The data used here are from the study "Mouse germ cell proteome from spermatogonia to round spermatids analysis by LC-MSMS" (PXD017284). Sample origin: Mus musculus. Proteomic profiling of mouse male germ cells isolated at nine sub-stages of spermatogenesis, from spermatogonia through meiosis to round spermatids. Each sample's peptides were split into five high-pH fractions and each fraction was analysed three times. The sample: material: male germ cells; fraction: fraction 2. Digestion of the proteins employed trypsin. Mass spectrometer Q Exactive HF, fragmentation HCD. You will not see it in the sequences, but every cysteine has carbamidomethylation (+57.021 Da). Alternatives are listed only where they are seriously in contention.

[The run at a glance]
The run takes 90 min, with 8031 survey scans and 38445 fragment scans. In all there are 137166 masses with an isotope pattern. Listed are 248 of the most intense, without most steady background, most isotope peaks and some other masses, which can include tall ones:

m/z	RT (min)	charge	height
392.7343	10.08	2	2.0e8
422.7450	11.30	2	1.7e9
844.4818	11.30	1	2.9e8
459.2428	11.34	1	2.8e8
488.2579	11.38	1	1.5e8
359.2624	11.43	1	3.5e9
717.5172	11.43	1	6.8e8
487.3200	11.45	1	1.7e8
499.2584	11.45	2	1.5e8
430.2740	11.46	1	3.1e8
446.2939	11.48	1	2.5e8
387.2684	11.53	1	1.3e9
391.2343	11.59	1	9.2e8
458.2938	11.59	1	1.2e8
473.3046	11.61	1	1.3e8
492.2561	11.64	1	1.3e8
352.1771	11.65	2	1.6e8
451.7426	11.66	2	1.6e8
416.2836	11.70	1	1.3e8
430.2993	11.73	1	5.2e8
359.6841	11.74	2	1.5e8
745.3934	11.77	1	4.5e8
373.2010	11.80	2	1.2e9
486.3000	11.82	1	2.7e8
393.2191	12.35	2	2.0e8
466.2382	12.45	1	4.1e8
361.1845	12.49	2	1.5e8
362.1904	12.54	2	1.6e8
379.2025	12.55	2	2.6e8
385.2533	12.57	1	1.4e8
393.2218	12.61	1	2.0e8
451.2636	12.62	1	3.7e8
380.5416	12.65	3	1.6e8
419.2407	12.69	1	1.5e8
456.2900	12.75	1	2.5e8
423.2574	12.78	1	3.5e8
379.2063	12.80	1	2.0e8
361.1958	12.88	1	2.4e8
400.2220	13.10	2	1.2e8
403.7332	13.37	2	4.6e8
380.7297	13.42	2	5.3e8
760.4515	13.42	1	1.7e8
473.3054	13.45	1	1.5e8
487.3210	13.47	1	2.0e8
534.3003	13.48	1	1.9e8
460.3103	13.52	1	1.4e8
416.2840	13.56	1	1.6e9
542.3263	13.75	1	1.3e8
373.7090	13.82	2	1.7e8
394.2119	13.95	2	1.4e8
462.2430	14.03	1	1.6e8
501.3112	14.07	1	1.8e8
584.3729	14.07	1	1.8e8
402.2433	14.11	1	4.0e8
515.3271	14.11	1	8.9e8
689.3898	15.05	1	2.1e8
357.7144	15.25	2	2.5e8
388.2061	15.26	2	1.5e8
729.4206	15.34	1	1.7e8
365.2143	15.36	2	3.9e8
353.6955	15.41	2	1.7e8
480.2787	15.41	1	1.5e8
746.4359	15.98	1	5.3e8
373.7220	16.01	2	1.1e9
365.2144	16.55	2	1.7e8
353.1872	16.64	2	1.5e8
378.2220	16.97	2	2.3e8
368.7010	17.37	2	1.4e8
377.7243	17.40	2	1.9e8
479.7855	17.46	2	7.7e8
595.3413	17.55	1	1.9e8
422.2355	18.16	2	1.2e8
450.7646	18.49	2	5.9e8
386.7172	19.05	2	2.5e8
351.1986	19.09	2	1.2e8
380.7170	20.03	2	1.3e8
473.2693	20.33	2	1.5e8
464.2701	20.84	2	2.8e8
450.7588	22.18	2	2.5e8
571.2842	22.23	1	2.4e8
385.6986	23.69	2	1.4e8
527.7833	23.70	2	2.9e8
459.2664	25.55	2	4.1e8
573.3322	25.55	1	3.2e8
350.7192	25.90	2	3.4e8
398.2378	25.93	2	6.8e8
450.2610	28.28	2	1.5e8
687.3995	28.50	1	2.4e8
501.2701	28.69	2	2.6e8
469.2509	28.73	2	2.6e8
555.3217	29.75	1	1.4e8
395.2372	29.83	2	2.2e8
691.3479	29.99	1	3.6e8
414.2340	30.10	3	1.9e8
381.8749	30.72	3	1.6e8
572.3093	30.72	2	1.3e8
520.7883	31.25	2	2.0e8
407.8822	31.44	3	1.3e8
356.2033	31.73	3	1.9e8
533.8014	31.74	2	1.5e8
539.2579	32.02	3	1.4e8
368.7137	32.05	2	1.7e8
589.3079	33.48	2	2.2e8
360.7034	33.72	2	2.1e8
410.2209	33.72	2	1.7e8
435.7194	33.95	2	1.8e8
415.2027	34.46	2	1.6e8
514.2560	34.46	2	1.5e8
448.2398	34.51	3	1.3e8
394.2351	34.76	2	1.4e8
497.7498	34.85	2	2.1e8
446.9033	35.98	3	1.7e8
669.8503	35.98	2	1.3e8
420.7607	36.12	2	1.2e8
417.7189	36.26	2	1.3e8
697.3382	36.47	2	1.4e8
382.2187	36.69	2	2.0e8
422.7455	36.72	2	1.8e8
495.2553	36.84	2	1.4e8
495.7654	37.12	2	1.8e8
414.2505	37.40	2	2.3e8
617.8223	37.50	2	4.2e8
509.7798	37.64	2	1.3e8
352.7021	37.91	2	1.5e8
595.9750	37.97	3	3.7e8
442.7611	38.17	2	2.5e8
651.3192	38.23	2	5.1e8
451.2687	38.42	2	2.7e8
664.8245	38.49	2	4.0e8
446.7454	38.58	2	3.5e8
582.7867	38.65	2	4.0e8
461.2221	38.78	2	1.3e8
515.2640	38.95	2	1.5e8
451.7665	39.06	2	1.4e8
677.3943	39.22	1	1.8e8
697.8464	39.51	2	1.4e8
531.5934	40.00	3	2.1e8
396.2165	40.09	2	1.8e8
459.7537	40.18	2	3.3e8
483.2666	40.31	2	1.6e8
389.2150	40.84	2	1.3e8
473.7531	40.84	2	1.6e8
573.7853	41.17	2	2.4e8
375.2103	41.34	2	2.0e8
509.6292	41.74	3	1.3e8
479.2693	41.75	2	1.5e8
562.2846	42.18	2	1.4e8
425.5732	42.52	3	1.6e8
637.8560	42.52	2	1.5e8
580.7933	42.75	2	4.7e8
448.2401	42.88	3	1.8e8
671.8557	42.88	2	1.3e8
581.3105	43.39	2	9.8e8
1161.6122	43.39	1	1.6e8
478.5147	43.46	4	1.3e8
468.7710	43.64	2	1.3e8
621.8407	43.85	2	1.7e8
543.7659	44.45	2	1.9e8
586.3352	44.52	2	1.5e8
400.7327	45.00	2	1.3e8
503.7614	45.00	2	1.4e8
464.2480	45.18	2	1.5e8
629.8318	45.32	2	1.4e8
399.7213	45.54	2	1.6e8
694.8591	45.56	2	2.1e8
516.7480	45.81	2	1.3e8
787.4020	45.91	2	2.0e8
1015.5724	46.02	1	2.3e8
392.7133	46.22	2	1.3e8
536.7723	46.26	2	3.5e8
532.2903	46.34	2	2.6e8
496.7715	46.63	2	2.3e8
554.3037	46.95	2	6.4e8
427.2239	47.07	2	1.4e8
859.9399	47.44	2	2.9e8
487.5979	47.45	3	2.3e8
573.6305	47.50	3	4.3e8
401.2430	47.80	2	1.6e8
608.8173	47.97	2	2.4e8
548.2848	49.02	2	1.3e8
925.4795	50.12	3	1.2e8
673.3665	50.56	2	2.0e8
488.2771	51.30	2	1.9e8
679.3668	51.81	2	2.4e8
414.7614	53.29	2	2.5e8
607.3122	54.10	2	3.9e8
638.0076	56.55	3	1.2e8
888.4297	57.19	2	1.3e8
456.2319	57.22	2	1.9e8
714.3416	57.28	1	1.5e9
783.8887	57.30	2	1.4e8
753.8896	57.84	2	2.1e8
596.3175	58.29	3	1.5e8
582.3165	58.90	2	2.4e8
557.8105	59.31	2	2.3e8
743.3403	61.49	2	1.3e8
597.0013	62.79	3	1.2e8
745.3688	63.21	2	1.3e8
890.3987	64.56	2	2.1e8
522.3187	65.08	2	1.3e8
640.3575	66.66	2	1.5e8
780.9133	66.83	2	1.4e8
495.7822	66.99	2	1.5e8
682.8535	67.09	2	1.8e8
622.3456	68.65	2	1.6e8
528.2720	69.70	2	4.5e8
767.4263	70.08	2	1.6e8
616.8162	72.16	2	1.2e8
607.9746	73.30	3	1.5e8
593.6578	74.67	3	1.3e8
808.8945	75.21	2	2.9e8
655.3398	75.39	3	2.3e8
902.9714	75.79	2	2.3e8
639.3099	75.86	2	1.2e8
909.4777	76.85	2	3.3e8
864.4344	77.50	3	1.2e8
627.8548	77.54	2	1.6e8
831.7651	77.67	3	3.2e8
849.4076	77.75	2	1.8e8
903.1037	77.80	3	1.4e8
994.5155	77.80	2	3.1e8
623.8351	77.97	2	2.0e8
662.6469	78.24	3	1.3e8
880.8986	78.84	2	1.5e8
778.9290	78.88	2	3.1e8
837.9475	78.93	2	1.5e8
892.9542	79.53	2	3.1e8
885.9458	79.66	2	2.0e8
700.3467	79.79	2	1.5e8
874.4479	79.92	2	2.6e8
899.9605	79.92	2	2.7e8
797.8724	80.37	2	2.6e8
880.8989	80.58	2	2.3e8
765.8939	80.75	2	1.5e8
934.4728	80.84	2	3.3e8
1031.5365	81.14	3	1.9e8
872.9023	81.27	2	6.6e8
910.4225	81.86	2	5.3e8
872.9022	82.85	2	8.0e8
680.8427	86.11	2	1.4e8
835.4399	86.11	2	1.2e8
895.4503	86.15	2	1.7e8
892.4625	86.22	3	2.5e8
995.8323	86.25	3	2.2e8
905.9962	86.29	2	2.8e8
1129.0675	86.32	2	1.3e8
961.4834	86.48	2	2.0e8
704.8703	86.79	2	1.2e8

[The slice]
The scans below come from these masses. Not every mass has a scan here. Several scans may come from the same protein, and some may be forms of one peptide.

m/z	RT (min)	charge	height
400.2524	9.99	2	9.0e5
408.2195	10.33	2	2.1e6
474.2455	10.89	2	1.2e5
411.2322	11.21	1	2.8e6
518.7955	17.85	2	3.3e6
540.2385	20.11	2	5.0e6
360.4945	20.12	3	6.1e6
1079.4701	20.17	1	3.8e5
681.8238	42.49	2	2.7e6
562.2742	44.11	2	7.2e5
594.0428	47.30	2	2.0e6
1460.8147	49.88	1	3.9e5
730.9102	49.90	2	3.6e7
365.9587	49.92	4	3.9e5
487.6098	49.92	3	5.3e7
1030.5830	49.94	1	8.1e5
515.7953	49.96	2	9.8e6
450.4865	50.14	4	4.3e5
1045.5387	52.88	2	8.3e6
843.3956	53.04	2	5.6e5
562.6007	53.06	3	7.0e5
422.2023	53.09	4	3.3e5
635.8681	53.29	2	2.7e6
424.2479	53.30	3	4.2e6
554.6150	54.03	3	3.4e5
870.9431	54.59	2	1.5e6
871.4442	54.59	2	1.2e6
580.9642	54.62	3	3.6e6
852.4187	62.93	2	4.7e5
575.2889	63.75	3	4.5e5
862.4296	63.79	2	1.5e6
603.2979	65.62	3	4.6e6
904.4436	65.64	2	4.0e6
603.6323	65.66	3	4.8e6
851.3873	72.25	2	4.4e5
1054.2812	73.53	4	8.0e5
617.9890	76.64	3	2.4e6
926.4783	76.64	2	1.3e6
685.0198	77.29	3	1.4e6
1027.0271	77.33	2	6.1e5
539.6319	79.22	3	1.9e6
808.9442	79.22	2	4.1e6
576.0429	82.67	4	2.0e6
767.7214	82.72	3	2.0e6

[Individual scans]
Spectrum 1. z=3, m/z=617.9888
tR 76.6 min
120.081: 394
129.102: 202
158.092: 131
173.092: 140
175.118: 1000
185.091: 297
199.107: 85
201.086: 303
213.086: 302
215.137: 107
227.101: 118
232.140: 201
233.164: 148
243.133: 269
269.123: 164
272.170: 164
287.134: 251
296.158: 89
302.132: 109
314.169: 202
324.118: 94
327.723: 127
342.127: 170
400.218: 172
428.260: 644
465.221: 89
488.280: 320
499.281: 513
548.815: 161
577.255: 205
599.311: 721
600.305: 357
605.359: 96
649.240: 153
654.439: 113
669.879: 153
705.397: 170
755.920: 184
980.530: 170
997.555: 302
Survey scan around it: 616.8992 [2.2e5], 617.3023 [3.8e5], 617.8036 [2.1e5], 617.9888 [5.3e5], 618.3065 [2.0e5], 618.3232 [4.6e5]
Labelled peaks:
mz,ion
175.118,y1 +R
272.170,y2 +P
654.439,y5 +LIR
327.723,y5^2
997.555,y8 +PMD
499.281,y8^2
548.815,y9^2 +V
605.359,y10^2 +L
669.879,y11^2 +E
705.397,y12^2 +A
755.920,y13^2 +T
213.086,b2 +DP
342.127,b3 +E
158.092,y1-NH3
980.530,y8-NH3
324.118,b3-H2O
185.091,a2
173.092,internal TA
199.107,internal PE-CO
201.086,internal AE
215.137,internal EL-CO
227.101,internal PE
243.133,internal EL
296.158,internal AEL-H2O
302.132,internal ETA
314.169,internal AEL
Possible identities: {"DPETAELVPMDLIRPR": "99%"}

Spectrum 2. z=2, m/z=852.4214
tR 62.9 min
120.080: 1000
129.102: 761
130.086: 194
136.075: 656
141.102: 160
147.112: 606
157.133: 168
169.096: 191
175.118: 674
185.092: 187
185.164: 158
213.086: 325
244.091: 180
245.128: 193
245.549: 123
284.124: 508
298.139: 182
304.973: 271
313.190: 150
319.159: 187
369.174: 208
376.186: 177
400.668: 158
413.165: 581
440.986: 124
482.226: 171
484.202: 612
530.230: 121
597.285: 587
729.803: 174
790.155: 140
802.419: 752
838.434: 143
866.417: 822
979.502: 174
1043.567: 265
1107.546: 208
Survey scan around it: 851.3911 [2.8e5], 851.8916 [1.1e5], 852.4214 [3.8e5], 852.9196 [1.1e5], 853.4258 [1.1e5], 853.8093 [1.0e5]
Labelled peaks:
mz,ion
175.118,y1 +R
866.417,y7
979.502,y8 +L
213.086,b2 +DP
284.124,b3 +A
413.165,b4 +E
484.202,b5 +A
597.285,b6 +L
838.434,b8 +QL
802.419,y7-CH4SO
1043.567,y9-CH4SO
185.092,a2
141.102,internal PA-CO
169.096,internal PA
298.139,internal PAE
369.174,internal PAEA
136.075,Y immonium
Possible identities: {"DPAEALQLPM[+15.9949]GYVQR": "99%"}

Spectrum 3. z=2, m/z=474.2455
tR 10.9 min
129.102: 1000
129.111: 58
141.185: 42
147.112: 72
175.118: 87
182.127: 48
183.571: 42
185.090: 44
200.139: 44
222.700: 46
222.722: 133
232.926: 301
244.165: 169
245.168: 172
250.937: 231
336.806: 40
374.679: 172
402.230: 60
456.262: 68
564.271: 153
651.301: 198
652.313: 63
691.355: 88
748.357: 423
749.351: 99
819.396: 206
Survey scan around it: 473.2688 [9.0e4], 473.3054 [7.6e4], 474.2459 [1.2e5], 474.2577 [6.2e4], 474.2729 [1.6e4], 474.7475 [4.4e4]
Labelled peaks:
mz,ion
175.118,y1 +R
564.271,y5
651.301,y6 +S
748.357,y7 +P
374.679,y7^2
819.396,y8 +A
200.139,b2 +KA
182.127,b2-H2O
129.111,R immonium
Possible identities: {"KAPSSSSQR": "99%"}

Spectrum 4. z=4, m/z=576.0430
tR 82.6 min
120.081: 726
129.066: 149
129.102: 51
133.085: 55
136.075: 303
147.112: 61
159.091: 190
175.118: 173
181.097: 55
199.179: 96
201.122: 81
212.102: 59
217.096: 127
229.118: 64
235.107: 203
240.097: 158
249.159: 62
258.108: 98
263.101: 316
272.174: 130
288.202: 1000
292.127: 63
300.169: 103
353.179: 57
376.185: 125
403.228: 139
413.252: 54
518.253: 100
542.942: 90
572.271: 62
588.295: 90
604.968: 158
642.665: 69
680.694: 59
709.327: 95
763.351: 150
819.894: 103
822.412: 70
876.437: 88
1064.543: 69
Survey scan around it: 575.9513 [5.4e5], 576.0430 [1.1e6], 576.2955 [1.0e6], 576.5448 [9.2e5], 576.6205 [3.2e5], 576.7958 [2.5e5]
Labelled peaks:
mz,ion
175.118,y1 +R
288.202,y2 +L
403.228,y3 +D
518.253,y4 +N[+0.9840]
542.942,y13^3
604.968,y14^3 +W
642.665,y15^3 +L
263.101,b2 +FD
376.185,b3 +L
235.107,a2
201.122,internal DL-CO
229.118,internal DL
272.174,internal LW-CO
300.169,internal LW
413.252,internal LLW
120.081,F immonium
159.091,W immonium
Possible identities: {"FDLLWLIQDRPDRDN[+0.9840]DLR": "90%"}

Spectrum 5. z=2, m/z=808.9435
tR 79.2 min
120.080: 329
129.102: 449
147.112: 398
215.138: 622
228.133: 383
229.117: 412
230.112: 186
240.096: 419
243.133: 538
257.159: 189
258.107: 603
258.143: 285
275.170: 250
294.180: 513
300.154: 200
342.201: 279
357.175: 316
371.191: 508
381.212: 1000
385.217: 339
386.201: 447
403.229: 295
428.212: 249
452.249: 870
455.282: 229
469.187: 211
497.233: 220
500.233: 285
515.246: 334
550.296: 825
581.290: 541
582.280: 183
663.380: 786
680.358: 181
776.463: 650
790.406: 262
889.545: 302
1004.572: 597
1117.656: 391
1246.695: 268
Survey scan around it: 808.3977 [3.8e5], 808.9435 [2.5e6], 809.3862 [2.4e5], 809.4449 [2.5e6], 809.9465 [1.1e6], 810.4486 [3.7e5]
Labelled peaks:
mz,ion
147.112,y1 +K
275.170,y2 +Q
403.229,y3 +Q
550.296,y4 +F
663.380,y5 +L
776.463,y6 +I
889.545,y7 +I
1004.572,y8 +D
1117.656,y9 +L
1246.695,y10 +E
243.133,b2 +LE
371.191,b3 +Q
500.233,b4 +E
129.102,y1-H2O
257.159,y2-H2O
258.143,y2-NH3
385.217,y3-H2O
386.201,y3-NH3
215.138,a2
229.117,internal LD
230.112,internal EQ-CO
240.096,internal EQ-H2O
258.107,internal EQ
342.201,internal LDI
455.282,internal LDII
120.080,F immonium
Possible identities: {"LEQELDIILFQQK": "99%"}

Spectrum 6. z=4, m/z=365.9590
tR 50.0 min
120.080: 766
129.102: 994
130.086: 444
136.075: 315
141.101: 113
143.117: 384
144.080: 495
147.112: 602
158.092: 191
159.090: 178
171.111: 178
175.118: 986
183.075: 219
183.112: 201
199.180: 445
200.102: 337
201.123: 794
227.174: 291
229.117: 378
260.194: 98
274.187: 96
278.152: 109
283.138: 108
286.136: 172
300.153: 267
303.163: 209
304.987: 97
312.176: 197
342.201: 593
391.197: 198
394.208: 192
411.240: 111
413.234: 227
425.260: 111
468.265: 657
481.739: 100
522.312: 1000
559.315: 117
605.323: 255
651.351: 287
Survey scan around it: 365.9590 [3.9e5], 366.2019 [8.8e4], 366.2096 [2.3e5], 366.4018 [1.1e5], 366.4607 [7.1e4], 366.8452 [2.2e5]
Labelled peaks:
mz,ion
175.118,y1 +R
312.176,y2 +H
425.260,y3 +L
522.312,y4 +P
651.351,y5 +E
227.174,b2 +IL
342.201,b3 +D
413.234,b4 +A
158.092,y1-NH3
199.180,a2
286.136,internal DAV
300.153,internal LDA
Possible identities: {"ILDAVVAQEPLHR": "99%"}

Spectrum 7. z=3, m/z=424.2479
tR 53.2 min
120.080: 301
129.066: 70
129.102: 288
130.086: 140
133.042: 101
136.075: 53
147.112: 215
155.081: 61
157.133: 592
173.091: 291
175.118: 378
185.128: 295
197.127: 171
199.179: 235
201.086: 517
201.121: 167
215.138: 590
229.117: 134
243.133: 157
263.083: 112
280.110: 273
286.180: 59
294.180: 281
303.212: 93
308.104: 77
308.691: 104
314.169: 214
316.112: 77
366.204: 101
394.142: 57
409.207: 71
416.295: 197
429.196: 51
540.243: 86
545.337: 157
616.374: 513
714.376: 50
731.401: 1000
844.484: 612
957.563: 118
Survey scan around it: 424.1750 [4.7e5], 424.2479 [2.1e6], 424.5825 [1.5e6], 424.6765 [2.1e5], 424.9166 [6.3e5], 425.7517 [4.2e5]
Labelled peaks:
mz,ion
175.118,y1 +R
303.212,y2 +K
416.295,y3 +L
545.337,y4 +E
616.374,y5 +A
308.691,y5^2
731.401,y6 +D
366.204,y6^2
844.484,y7 +I
957.563,y8 +I
185.128,b2 +LA
314.169,b3 +E
714.376,y6-NH3
157.133,a2
173.091,internal AE-CO
201.086,internal AE
201.121,internal ID-CO
215.138,internal EI-CO
229.117,internal ID
243.133,internal EI
316.112,internal DAE
429.196,internal IDAE
Possible identities: {"LAEIIDAELKR": "99%"}

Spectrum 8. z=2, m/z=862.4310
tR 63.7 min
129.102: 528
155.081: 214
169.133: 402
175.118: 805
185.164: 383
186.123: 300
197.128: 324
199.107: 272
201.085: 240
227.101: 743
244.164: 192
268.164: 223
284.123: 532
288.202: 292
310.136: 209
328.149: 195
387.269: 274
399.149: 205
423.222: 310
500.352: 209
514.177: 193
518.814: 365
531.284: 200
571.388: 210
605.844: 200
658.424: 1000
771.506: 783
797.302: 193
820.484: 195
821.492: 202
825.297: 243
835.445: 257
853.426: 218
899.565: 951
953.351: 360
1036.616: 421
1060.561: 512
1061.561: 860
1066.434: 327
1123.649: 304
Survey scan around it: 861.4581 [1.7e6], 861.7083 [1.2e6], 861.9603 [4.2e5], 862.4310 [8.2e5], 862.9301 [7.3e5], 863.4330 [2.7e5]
Labelled peaks:
mz,ion
175.118,y1 +R
288.202,y2 +L
387.269,y3 +V
500.352,y4 +L
571.388,y5 +A
658.424,y6 +S
771.506,y7 +I
899.565,y8 +Q
1036.616,y9 +H
518.814,y9^2
1123.649,y10 +S
605.844,y11^2 +S
399.149,b4
514.177,b5 +D
825.297,b8 +SSH
953.351,b9 +Q
1066.434,b10 +I
797.302,a8
853.426,prec-H2O^2
201.085,internal AE
Possible identities: {"[-17.0265]-QSAEDSSHQISALVLR": "99%"}

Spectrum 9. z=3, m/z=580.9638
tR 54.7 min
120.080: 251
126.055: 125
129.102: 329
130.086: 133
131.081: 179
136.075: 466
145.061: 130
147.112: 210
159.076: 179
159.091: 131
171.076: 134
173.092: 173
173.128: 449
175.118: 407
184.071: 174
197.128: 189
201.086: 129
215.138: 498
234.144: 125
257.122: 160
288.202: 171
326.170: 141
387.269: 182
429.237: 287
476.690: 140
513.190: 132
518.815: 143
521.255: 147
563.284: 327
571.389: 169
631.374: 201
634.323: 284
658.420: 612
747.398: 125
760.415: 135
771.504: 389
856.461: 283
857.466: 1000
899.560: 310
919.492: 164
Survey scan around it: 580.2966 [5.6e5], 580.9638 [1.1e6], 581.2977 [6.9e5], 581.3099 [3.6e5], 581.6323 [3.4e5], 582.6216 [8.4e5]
Against scan 8, the neutral mass is about 17.02 Da heavier. Shared peaks include that scan's y1, y2, y3, y5, y6, y7, y8 and y9^2.
Labelled peaks:
mz,ion
175.118,y1 +R
288.202,y2 +L
387.269,y3 +V
571.389,y5 +AL
658.420,y6 +S
771.504,y7 +I
899.560,y8 +Q
518.815,y9^2 +H
513.190,b5-H2O
476.690,b9-H2O^2
Possible identities: {"QSAEDSSHQISALVLR": "99%"}
Likely also present: EITALAPSTMK (2+, m/z 581.31): y1 147.112, y5 563.284, y6 634.323, y7 747.398, y9 919.492

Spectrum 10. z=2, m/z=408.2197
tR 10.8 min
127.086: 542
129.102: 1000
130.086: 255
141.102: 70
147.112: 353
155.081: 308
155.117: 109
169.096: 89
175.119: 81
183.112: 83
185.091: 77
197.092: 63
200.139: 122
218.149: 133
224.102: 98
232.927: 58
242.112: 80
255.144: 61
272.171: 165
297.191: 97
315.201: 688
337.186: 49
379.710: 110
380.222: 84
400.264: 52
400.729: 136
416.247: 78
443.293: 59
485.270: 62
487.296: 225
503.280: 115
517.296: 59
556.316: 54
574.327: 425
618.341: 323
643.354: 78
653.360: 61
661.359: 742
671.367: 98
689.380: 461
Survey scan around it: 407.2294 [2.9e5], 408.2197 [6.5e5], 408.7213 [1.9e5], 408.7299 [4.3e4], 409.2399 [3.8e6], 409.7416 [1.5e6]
Labelled peaks:
mz,ion
175.119,y1 +R
272.171,y2 +P
400.264,y3 +K
487.296,y4 +S
574.327,y5 +S
661.359,y6 +S
379.710,y7^2 +P
155.081,b2 +GP
242.112,b3 +S
255.144,y2-NH3
556.316,y5-H2O
643.354,y6-H2O
224.102,b3-H2O
127.086,a2
Possible identities: {"GPSSSKPR": "99%"}

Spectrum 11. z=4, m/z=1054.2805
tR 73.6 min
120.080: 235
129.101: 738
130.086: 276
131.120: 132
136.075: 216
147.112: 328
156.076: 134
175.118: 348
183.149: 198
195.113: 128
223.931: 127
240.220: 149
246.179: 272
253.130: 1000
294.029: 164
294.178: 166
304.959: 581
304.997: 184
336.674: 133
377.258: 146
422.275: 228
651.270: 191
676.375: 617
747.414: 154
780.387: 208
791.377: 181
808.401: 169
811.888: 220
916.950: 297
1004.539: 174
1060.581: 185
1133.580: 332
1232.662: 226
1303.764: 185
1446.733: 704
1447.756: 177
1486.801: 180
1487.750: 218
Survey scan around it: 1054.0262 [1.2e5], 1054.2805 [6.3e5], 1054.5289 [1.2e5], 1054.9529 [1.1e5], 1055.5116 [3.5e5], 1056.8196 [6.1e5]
Labelled peaks:
mz,ion
147.112,y1 +K
246.179,y2 +V
422.275,b4
1004.539,b9
1133.580,b10 +E
1232.662,b11 +V
1447.756,b13 +QS
916.950,b17^2
129.101,y1-H2O
130.086,y1-NH3
808.401,b15-NH3^2
294.178,internal PPV
Possible identities: {"KPPVPLDWAEVQSQGEANADQQNEPQLGLKDQQVLDVK with an M+2 precursor": "55%", "something unlisted": "45%"}

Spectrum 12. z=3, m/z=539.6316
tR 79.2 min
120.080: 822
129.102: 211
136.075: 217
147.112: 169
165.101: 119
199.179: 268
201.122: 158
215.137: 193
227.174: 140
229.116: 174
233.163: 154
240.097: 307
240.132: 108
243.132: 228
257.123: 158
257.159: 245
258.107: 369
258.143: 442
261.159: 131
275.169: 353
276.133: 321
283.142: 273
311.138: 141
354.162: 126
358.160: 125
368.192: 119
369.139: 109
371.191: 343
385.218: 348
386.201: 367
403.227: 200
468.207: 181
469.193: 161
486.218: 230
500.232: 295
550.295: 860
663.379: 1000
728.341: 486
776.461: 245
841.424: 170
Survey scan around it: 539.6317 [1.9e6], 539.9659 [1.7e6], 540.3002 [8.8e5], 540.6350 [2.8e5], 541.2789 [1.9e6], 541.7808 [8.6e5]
The same neutral mass as scan 5, at another charge and at about the same time. The peaks in common include scan 5's b3, b4, y1, y2, y3, y4, y5 and y6.
Labelled peaks:
mz,ion
147.112,y1 +K
275.169,y2 +Q
403.227,y3 +Q
550.295,y4 +F
663.379,y5 +L
776.461,y6 +I
243.132,b2 +LE
371.191,b3 +Q
500.232,b4 +E
728.341,b6 +LD
841.424,b7 +I
129.102,y1-H2O
257.159,y2-H2O
258.143,y2-NH3
385.218,y3-H2O
386.201,y3-NH3
354.162,b3-NH3
215.137,a2
199.179,internal II-CO
201.122,internal LD-CO
227.174,internal II
229.116,internal LD
233.163,internal LF-CO
240.097,internal EQ-H2O
257.123,internal QQ
258.107,internal EQ
261.159,internal LF
276.133,internal FQ
358.160,internal ELD
486.218,internal QELD
120.080,F immonium
Possible identities: {"LEQELDIILFQQK": "99%"}

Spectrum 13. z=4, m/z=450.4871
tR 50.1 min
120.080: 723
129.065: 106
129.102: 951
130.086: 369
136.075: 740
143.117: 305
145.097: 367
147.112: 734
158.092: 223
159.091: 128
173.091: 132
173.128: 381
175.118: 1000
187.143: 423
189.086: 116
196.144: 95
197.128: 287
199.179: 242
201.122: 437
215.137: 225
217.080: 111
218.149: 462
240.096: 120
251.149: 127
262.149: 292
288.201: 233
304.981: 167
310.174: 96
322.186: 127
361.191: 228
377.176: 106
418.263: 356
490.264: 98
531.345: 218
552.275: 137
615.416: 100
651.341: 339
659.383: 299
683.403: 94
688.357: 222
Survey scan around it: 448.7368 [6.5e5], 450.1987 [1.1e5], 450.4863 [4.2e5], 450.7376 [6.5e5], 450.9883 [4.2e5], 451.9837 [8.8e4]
Labelled peaks:
mz,ion
147.112,y1 +K
218.149,y2 +A
418.263,y4 +SI
531.345,y5 +I
173.091,b2 +TA
552.275,b5 +IHE
651.341,b6 +V
129.102,y1-H2O
130.086,y1-NH3
201.122,y2-NH3
145.097,a2
322.186,internal AIH
Possible identities: {"TAIHEVMEQQTISIAK": "90%"}

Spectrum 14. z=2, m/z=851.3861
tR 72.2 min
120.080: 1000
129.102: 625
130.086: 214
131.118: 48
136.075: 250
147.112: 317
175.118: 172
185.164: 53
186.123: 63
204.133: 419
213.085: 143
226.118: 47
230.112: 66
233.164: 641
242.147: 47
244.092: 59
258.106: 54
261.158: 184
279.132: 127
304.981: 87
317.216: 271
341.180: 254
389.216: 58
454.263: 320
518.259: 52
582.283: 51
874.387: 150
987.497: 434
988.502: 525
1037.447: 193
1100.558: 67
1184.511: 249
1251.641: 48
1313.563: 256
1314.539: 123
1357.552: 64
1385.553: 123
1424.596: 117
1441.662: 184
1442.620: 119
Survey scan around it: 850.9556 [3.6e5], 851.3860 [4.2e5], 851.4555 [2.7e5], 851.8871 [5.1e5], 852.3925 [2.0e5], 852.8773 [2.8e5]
Labelled peaks:
mz,ion
147.112,y1 +K
204.133,y2 +G
317.216,y3 +L
582.283,y5 +NE[+21.9819]
874.387,y7 +YE
1037.447,y8 +Y
1184.511,y9 +F
1313.563,y10 +E
261.158,b2 +FL
389.216,b3 +Q
518.259,b4 +E
1385.553,b10
129.102,y1-H2O
130.086,y1-NH3
186.123,y2-H2O
1424.596,y11-NH3
233.164,a2
230.112,internal QE-CO
242.147,internal LQ
244.092,internal EN
258.106,internal QE
120.080,F immonium
136.075,Y immonium
Possible identities: {"FLQEFYYENELGK with a sodium ion in place of a proton (+21.982 Da); the site is not settled": "90%"}

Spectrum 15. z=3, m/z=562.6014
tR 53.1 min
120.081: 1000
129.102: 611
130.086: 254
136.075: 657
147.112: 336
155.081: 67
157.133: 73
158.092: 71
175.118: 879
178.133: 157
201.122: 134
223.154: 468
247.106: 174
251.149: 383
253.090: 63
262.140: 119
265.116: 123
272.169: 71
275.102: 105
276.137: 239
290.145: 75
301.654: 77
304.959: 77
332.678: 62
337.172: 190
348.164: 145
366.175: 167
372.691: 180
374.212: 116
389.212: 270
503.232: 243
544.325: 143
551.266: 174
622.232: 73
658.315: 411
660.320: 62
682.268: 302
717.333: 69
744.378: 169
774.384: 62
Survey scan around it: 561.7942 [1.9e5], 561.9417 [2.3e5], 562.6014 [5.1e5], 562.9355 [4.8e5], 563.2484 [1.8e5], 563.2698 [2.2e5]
Labelled peaks:
mz,ion
175.118,y1 +R
290.145,y2 +D
389.212,y3 +V
682.268,y6 +PGD[+23.9581]
251.149,b2 +HL
366.175,b3 +D
503.232,b4 +H
301.654,b5^2 +V
337.172,b6^2 +A
744.378,b7 +A
372.691,b7^2
158.092,y1-NH3
348.164,b3-H2O
223.154,a2
155.081,internal PG
253.090,internal DH
120.081,F immonium
Possible identities: {"HLDHVAALFPGDVDR and an aluminium ion in place of three protons (+23.958 Da), position not fixed by the fragments": "90%"}

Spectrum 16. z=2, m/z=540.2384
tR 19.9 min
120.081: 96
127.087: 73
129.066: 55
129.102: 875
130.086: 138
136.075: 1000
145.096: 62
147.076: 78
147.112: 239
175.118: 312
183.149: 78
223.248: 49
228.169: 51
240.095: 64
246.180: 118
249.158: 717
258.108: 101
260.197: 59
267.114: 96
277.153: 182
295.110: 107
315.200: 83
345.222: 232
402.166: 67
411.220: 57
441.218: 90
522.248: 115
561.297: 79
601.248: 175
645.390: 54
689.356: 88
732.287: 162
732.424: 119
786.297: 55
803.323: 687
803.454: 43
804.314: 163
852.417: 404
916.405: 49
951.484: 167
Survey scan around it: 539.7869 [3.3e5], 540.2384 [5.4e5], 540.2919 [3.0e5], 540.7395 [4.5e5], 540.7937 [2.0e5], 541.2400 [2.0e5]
Labelled peaks:
mz,ion
175.118,y1 +R
441.218,y3 +HE
601.248,y4 +C
732.287,y5 +M
803.323,y6 +A
402.166,y6^2
916.405,y7 +I
277.153,b2 +YI
786.297,y6-NH3
249.158,a2
136.075,Y immonium
Possible identities: {"YIAMCHER": "99%"}

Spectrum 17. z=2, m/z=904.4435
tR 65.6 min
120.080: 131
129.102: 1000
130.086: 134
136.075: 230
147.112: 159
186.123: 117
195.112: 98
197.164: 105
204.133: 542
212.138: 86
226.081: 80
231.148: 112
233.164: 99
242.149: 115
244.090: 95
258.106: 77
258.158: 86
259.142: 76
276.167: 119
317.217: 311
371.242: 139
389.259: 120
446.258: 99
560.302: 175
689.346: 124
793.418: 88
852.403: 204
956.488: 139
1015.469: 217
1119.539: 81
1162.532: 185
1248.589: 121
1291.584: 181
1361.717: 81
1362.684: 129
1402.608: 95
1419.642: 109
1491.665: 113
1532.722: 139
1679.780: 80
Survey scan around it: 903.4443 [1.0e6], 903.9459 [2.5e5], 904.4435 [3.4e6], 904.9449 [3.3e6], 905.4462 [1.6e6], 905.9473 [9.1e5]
Against scan 14, the neutral mass is about 106.11 Da heavier. Recurring here: scan 14's y1, y2 and y3. Moved by the same mass: that scan's b10 to 1491.665 (b11 here).
Labelled peaks:
mz,ion
147.112,y1 +K
204.133,y2 +G
317.217,y3 +L
446.258,y4 +E
560.302,y5 +N
689.346,y6 +E
852.403,y7 +Y
1015.469,y8 +Y
1162.532,y9 +F
1291.584,y10 +E
1419.642,y11 +Q
1532.722,y12 +L
1679.780,y13 +F
276.167,b2 +KF
389.259,b3 +L
793.418,b6 +QEF
956.488,b7 +Y
1119.539,b8 +Y
1248.589,b9 +E
1491.665,b11 +NE
129.102,y1-H2O
130.086,y1-NH3
186.123,y2-H2O
1402.608,y11-NH3
258.158,b2-H2O
259.142,b2-NH3
371.242,b3-H2O
226.081,internal EN-H2O
242.149,internal LQ
244.090,internal EN
258.106,internal QE
120.080,F immonium
136.075,Y immonium
Possible identities: {"KFLQEFYYENELGK": "99%"}

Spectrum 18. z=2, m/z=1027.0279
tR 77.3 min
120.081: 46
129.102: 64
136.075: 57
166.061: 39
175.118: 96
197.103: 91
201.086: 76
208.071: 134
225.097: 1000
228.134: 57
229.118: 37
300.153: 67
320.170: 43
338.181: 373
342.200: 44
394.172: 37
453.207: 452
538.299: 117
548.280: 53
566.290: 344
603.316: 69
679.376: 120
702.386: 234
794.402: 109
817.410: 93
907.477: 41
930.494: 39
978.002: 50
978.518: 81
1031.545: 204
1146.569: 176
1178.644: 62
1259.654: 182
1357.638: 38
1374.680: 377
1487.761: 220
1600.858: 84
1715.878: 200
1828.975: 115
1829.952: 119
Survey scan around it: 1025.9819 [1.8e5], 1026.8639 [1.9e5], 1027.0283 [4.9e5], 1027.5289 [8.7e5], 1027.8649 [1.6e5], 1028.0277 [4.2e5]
Labelled peaks:
mz,ion
175.118,y1 +R
603.316,y5
702.386,y6 +V
817.410,y7 +D
930.494,y8 +I
1031.545,y9 +T
1146.569,y10 +D
1259.654,y11 +L
1374.680,y12 +D
1487.761,y13 +I
1600.858,y14 +L
1715.878,y15 +D
225.097,b2 +SH
338.181,b3 +I
453.207,b4 +D
566.290,b5 +L
679.376,b6 +I
794.402,b7 +D
907.477,b8 +L
320.170,b3-H2O
548.280,b5-H2O
197.103,a2
538.299,a5
228.134,internal NL
229.118,internal ID
342.200,internal IDL
Possible identities: {"SHIDLIDLDTIDVSNLNR": "99%"}

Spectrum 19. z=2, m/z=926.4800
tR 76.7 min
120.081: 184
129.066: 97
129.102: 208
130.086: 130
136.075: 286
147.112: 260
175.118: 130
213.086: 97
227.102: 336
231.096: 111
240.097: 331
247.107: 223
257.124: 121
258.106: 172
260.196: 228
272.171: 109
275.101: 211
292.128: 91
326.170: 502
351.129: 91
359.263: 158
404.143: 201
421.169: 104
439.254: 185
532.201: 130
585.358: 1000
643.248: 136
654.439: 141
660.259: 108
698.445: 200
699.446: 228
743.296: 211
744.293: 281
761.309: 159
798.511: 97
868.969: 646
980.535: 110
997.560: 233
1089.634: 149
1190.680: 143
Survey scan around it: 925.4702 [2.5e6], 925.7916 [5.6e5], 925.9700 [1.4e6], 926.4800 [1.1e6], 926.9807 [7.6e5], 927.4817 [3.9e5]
Same neutral mass as scan 1, at another charge and at about the same time. Recurring here: scan 1's b2, y1, y2, y5 and y8.
Labelled peaks:
mz,ion
175.118,y1 +R
272.171,y2 +P
654.439,y5 +LIR
997.560,y8 +PMD
868.969,y15^2
213.086,b2 +DP
980.535,y8-NH3
Possible identities: {"DPETAELVPMDLIRPR": "90%"}

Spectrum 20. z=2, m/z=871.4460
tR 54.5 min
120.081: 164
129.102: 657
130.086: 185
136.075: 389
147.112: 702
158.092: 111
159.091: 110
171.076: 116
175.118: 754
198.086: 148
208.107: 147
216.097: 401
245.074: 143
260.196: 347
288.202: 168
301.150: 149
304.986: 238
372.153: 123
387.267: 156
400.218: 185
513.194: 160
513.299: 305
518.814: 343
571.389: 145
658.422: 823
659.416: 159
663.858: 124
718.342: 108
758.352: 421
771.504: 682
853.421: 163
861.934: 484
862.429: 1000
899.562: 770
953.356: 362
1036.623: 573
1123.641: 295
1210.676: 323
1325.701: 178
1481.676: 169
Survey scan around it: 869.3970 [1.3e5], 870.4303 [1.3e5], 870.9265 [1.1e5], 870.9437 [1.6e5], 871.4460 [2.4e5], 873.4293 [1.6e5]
Labelled peaks:
mz,ion
175.118,y1 +R
288.202,y2 +L
387.267,y3 +V
571.389,y5 +AL
658.422,y6 +S
771.504,y7 +I
899.562,y8 +Q
1036.623,y9 +H
518.814,y9^2
1123.641,y10 +S
1210.676,y11 +S
1325.701,y12 +D
216.097,b2 +QS
158.092,y1-NH3
198.086,b2-H2O
513.194,b5-H2O
953.356,b9-NH3
718.342,b14-H2O^2
861.934,prec-H2O^2
862.429,prec-NH3^2
245.074,internal ED
400.218,internal QISA
Possible identities: {"QSAEDSSHQISALVLR with an M+1 precursor": "99%"}

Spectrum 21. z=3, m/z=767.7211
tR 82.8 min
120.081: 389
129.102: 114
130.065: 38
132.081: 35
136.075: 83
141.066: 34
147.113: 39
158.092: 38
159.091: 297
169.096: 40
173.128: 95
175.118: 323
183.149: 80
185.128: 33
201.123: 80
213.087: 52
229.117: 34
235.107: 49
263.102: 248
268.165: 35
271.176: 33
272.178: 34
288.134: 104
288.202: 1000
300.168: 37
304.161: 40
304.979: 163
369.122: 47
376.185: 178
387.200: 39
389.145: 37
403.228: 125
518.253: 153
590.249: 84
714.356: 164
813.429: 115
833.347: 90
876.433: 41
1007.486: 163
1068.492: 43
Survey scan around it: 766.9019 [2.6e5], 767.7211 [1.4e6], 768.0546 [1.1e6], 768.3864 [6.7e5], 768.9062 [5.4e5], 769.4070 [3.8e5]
The same neutral mass as scan 4, at another charge and at about the same time. The peaks in common include that scan's b2, b3, y1, y2, y3 and y4.
Labelled peaks:
mz,ion
175.118,y1 +R
288.202,y2 +L
403.228,y3 +D
518.253,y4 +N[+0.9840]
263.102,b2 +FD
376.185,b3 +L
1007.486,b16^2
158.092,y1-NH3
271.176,y2-NH3
235.107,a2
201.123,internal DL-CO
213.087,internal PD
229.117,internal DL
300.168,internal LW
120.081,F immonium
159.091,W immonium
Possible identities: {"FDLLWLIQDRPDRDN[+0.9840]DLR": "90%"}

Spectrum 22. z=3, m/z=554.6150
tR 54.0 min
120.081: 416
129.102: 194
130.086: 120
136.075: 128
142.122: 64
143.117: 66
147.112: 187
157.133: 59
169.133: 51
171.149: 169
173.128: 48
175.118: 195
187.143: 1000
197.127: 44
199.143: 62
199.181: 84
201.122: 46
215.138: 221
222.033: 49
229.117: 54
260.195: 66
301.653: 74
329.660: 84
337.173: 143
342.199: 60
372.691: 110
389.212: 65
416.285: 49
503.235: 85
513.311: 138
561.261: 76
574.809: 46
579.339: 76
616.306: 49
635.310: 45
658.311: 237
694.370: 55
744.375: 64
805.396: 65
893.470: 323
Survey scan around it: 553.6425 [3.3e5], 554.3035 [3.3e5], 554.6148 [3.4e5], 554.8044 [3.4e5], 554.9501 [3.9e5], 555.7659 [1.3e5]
Compared with scan 15, this peptide measures about 23.96 Da lighter. Shared peaks include scan 15's b4, b5^2, b6^2, b7, b7^2, y1 and y3. Shifted by that mass: scan 15's y6 to 658.311.
Labelled peaks:
mz,ion
175.118,y1 +R
389.212,y3 +VD
561.261,y5 +GD
658.311,y6 +P
329.660,y6^2
503.235,b4
301.653,b5^2 +V
337.173,b6^2 +A
744.375,b7 +A
372.691,b7^2
120.081,F immonium
Possible identities: {"HLDHVAALFPGDVDR": "99%"}

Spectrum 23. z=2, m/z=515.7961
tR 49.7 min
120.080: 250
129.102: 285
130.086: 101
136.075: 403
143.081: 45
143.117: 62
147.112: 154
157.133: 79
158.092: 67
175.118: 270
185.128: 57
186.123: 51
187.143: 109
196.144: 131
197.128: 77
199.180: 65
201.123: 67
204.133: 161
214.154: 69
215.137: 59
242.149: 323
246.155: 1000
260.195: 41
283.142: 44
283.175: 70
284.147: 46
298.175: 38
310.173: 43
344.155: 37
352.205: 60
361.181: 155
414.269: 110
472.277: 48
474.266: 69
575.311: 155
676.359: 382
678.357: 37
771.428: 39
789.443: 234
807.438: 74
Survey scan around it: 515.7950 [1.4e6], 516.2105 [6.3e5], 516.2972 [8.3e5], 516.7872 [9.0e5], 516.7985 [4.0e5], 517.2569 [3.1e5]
Labelled peaks:
mz,ion
175.118,y1 +R
246.155,y2 +A
361.181,y3 +N[+0.9840]
474.266,y4 +L
575.311,y5 +T
676.359,y6 +T
789.443,y7 +L
242.149,b3 +AGI
158.092,y1-NH3
344.155,y3-NH3
771.428,y7-H2O
214.154,a3
187.143,internal LT-CO
197.128,internal LT-H2O
215.137,internal LT
Possible identities: {"AGILTTLN[+0.9840]AR": "99%"}

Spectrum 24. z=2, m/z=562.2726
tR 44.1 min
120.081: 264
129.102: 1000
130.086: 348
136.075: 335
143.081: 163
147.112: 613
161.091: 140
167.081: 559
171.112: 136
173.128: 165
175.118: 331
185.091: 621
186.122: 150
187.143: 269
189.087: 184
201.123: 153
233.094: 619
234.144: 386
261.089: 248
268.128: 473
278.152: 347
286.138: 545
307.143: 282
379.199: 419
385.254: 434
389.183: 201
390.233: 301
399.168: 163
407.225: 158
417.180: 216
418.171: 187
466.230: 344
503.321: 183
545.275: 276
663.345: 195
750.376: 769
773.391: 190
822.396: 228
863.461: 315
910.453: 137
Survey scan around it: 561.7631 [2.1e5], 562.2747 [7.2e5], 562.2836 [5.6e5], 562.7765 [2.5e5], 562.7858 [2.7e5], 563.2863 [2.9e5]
Labelled peaks:
mz,ion
147.112,y1 +K
234.144,y2 +S
390.233,y4 +GV
503.321,y5 +L
663.345,y6 +C
750.376,y7 +S
863.461,y8 +I
261.089,b2 +EM
129.102,y1-H2O
130.086,y1-NH3
233.094,a2
418.171,internal SCLG
Possible identities: {"EMISCLGVSK": "99%"}

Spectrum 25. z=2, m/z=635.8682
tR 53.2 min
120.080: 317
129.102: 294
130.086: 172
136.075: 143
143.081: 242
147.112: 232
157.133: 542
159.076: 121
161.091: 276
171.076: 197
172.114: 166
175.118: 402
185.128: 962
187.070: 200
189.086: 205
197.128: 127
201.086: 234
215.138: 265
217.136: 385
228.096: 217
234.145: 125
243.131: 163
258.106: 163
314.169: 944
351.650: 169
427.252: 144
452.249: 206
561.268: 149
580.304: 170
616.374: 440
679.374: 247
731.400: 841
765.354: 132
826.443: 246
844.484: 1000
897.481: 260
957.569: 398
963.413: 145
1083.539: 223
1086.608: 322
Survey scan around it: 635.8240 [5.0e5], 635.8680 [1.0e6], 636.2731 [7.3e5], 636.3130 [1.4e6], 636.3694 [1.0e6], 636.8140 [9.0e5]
Same neutral mass as scan 7, at another charge and at about the same time. The peaks in common include scan 7's b2, b3, y1, y5, y6, y7 and y8.
Labelled peaks:
mz,ion
175.118,y1 +R
616.374,y5
731.400,y6 +D
844.484,y7 +I
957.569,y8 +I
1086.608,y9 +E
185.128,b2 +LA
314.169,b3 +E
427.252,b4 +I
157.133,a2
159.076,internal DA-CO
187.070,internal DA
201.086,internal AE
215.138,internal EI-CO
243.131,internal EI
Possible identities: {"LAEIIDAELKR": "99%"}
Likely also present: STGEAFVQFASK (2+, m/z 636.31): y1 147.112, b2 189.086, y2 234.145, y4 452.249, y5 580.304, y6 679.374, y7 826.443, y8 897.481, y10 1083.539

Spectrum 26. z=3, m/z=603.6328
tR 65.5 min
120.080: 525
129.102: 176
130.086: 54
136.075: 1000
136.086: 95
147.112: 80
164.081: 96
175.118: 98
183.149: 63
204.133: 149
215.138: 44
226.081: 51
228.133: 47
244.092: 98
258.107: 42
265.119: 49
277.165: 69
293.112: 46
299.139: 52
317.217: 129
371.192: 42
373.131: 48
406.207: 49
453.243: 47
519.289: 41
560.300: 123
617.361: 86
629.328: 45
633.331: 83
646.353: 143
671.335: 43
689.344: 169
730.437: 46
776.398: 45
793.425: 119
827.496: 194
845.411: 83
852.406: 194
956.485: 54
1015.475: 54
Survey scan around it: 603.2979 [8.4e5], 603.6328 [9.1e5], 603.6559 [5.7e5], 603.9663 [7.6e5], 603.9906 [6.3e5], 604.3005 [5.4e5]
Labelled peaks:
mz,ion
147.112,y1 +K
204.133,y2 +G
317.217,y3 +L
560.300,y5 +NE
689.344,y6 +E
852.406,y7 +Y
1015.475,y8 +Y
646.353,b5
793.425,b6 +F
956.485,b7 +Y
129.102,y1-H2O
130.086,y1-NH3
671.335,y6-H2O
629.328,b5-NH3
776.398,b6-NH3
226.081,internal EN-H2O
244.092,internal EN
258.107,internal QE
265.119,internal YE-CO
293.112,internal YE
371.192,internal LQE
373.131,internal ENE
120.080,F immonium
136.075,Y immonium
Possible identities: {"KFLQEFYYENELGK with an M+1 precursor": "99%"}

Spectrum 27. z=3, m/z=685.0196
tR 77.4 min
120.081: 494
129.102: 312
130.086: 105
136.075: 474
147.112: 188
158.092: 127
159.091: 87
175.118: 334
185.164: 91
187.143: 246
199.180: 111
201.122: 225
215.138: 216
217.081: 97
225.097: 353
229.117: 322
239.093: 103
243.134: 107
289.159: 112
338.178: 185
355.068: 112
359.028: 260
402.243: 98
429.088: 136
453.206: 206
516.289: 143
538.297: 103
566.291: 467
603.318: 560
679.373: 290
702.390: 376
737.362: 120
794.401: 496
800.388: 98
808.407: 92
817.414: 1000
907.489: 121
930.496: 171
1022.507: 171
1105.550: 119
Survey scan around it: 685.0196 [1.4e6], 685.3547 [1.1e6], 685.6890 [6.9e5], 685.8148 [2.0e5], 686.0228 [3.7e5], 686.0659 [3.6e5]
The same neutral mass as scan 18, at another charge and at about the same time. The peaks in common include that scan's b6, b7, b8, y1, y5, y6, y7 and y8.
Labelled peaks:
mz,ion
175.118,y1 +R
289.159,y2 +N
402.243,y3 +L
516.289,y4 +N
603.318,y5 +S
702.390,y6 +V
817.414,y7 +D
930.496,y8 +I
225.097,b2 +SH
338.178,b3 +I
453.206,b4 +D
566.291,b5 +L
679.373,b6 +I
794.401,b7 +D
907.489,b8 +L
1022.507,b9 +D
158.092,y1-NH3
800.388,y7-NH3
1105.550,b10-H2O
538.297,a5
187.143,internal TI-CO
201.122,internal ID-CO
215.138,internal TI
217.081,internal DT
229.117,internal ID
Possible identities: {"SHIDLIDLDTIDVSNLNR": "99%"}

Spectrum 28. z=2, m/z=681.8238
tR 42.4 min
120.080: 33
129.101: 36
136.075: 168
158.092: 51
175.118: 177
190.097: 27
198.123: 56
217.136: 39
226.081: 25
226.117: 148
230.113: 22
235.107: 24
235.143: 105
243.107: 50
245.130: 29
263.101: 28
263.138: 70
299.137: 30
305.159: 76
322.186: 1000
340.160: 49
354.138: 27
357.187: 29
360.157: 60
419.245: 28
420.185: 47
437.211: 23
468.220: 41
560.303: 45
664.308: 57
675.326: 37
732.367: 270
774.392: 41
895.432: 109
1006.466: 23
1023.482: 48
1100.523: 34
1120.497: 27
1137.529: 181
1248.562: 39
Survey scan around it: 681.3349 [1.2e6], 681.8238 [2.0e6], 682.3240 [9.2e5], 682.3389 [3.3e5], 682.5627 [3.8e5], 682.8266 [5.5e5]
Labelled peaks:
mz,ion
175.118,y1 +R
419.245,y3 +LM
732.367,y6 +PSE
895.432,y7 +Y
1023.482,y8 +Q
1137.529,y9 +N
226.117,b2 +PQ
340.160,b3 +N
468.220,b4 +Q
158.092,y1-NH3
1006.466,y8-NH3
1120.497,y9-NH3
1248.562,y10-NH3
198.123,a2
217.136,internal LM-CO
243.107,internal QN
245.130,internal LM
136.075,Y immonium
Possible identities: {"PQNQYPSELMR": "99%"}

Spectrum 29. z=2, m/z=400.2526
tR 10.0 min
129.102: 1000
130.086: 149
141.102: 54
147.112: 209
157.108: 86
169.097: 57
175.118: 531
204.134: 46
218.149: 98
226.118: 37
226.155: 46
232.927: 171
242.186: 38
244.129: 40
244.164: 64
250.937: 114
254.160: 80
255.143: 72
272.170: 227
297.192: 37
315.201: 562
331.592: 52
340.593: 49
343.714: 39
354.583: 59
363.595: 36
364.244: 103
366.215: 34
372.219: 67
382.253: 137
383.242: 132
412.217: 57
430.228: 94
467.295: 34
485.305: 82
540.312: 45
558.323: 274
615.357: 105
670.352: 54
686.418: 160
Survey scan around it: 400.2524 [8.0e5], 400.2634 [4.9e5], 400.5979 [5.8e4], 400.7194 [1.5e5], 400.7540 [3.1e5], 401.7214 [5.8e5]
Labelled peaks:
mz,ion
147.112,y1 +K
218.149,y2 +A
315.201,y3 +P
430.228,y4 +D
558.323,y5 +K
686.418,y6 +K
343.714,y6^2
242.186,b2 +IK
485.305,b4 +KD
129.102,y1-H2O
130.086,y1-NH3
297.192,y3-H2O
412.217,y4-H2O
540.312,y5-H2O
467.295,b4-H2O
Possible identities: {"IKKDPAK": "85%", "LKKDPAK": "10%"}
Leucine and isoleucine cannot be told apart here.

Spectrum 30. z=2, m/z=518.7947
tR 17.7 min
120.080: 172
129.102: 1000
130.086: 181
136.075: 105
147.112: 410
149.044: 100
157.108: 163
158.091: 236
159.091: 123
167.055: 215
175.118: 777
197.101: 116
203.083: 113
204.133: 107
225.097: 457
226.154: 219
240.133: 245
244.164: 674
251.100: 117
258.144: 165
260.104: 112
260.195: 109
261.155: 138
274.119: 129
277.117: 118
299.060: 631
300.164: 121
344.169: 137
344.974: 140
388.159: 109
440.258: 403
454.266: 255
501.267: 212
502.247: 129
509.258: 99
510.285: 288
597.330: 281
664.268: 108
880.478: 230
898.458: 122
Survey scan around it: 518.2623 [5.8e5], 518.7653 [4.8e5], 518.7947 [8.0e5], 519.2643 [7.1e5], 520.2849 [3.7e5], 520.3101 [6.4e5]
Labelled peaks:
mz,ion
175.118,y1 +R
440.258,y4 +PPA
880.478,y8
597.330,b5
157.108,y1-H2O
158.091,y1-NH3
510.285,prec-NH3^2
Possible identities: {"RPLTEPPAR": "90%"}

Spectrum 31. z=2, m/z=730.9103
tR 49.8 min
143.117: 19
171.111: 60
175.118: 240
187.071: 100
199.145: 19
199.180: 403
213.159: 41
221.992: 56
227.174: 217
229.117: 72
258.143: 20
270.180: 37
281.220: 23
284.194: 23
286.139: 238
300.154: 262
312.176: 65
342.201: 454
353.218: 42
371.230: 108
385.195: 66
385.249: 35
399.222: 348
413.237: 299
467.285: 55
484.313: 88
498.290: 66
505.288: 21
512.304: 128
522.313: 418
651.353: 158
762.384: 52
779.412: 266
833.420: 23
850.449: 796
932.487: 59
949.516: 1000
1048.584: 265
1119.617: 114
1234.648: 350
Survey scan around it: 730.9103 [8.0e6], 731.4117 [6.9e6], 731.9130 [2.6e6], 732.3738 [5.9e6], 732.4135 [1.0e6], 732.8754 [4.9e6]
Same neutral mass as scan 6, at another charge and at about the same time. The peaks in common include scan 6's b2, b3, b4, y1, y2, y4 and y5.
Labelled peaks:
mz,ion
175.118,y1 +R
312.176,y2 +H
522.313,y4 +PL
651.353,y5 +E
779.412,y6 +Q
850.449,y7 +A
949.516,y8 +V
1048.584,y9 +V
1119.617,y10 +A
1234.648,y11 +D
227.174,b2 +IL
342.201,b3 +D
413.237,b4 +A
512.304,b5 +V
505.288,y4-NH3
762.384,y6-NH3
833.420,y7-NH3
932.487,y8-NH3
199.180,a2
484.313,a5
143.117,internal AV-CO
171.111,internal AV
187.071,internal DA
229.117,internal LD
270.180,internal AVV
286.139,internal DAV
300.154,internal LDA
399.222,internal LDAV
Possible identities: {"ILDAVVAQEPLHR": "99%"}

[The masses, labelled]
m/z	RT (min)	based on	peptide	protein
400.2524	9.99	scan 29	IKKDPAK	Pygb (or a close relative)
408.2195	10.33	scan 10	GPSSSKPR	Mcm7
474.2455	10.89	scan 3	KAPSSSSQR	Eftud2
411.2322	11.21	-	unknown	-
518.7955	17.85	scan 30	RPLTEPPAR	Ubxn7
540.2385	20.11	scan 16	YIAMCHER	Mcm7
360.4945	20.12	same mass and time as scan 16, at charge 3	YIAMCHER	Mcm7
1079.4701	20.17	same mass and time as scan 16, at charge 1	YIAMCHER	Mcm7
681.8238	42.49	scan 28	PQNQYPSELMR	Mcm7
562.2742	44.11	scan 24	EMISCLGVSK	Rad50
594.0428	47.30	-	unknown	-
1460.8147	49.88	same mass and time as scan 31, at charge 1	ILDAVVAQEPLHR	Eftud2
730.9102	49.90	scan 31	ILDAVVAQEPLHR	Eftud2
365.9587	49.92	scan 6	ILDAVVAQEPLHR	Eftud2
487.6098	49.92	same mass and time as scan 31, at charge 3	ILDAVVAQEPLHR	Eftud2
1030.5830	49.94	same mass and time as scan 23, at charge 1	AGILTTLN[+0.9840]AR	Mcm7
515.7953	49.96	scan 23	AGILTTLN[+0.9840]AR	Mcm7
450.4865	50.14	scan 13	TAIHEVMEQQTISIAK	Mcm7
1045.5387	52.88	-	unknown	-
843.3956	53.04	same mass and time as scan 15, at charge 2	HLDHVAALFPGDVDR with an aluminium ion in place of three protons (+23.958 Da); the site is not settled	Pygb
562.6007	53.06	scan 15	HLDHVAALFPGDVDR, carrying an aluminium ion in place of three protons (+23.958 Da) at an undetermined site	Pygb
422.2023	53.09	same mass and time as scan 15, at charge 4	HLDHVAALFPGDVDR and an aluminium ion in place of three protons (+23.958 Da), position not fixed by the fragments	Pygb
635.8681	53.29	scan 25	LAEIIDAELKR	Nup62cl
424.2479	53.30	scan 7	LAEIIDAELKR	Nup62cl
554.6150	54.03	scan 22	HLDHVAALFPGDVDR	Pygb
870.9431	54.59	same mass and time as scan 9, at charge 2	QSAEDSSHQISALVLR	Rabep1
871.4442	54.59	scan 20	QSAEDSSHQISALVLR with an M+1 precursor	Rabep1
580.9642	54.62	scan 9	QSAEDSSHQISALVLR	Rabep1
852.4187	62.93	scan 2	DPAEALQLPM[+15.9949]GYVQR	Farsa
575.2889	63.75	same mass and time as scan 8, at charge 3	[-17.0265]-QSAEDSSHQISALVLR	Rabep1
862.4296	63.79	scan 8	[-17.0265]-QSAEDSSHQISALVLR	Rabep1
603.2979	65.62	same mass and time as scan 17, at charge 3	KFLQEFYYENELGK	Mcm7
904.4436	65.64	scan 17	KFLQEFYYENELGK	Mcm7
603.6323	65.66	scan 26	KFLQEFYYENELGK with an M+1 precursor	Mcm7
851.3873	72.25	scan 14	FLQEFYYENELGK with a sodium ion in place of a proton (+21.982 Da); the site is not settled	Mcm7
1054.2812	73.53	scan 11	KPPVPLDWAEVQSQGEANADQQNEPQLGLKDQQVLDVK with an M+2 precursor (uncertain)	Uba2, if the peptide is right
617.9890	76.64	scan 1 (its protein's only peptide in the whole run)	DPETAELVPMDLIRPR	Cenpc (rests on one peptide)
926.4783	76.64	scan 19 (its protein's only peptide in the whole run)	DPETAELVPMDLIRPR	Cenpc (rests on one peptide)
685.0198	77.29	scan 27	SHIDLIDLDTIDVSNLNR	Uba2
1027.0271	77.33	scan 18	SHIDLIDLDTIDVSNLNR	Uba2
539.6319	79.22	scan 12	LEQELDIILFQQK	Nup62cl
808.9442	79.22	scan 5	LEQELDIILFQQK	Nup62cl
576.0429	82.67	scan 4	FDLLWLIQDRPDRDN[+0.9840]DLR	Mcm7
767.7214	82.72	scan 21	FDLLWLIQDRPDRDN[+0.9840]DLR	Mcm7

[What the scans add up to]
- Scans 3, 6 and 31: 2 peptides of 116 kDa U5 small nuclear ribonucleoprotein component (Eftud2, O08810). These scans cover residues 358-366 and 790-802 of its 971 residues.
- Scans 4, 10, 13, 14, 16, 17, 21, 23, 26 and 28: 8 peptides of DNA replication licensing factor MCM7 (Mcm7, Q61881). These scans cover residues 15-28, 122-132, 140-147, 456-481, 515-532 and 562-569 of its 719 residues.
- Scans 5, 7, 12 and 25: 2 peptides of Nup62cl protein (Nup62cl, Q497V0). These scans cover residues 202-214 and 249-259 of its 335 residues.
- Scans 15, 22 and 29: 2 peptides of Glycogen phosphorylase, brain form (Pygb, Q8CI94). These scans cover residues 411-425 and 591-597 of its 843 residues. 1 of the peptides could also come from a close relative.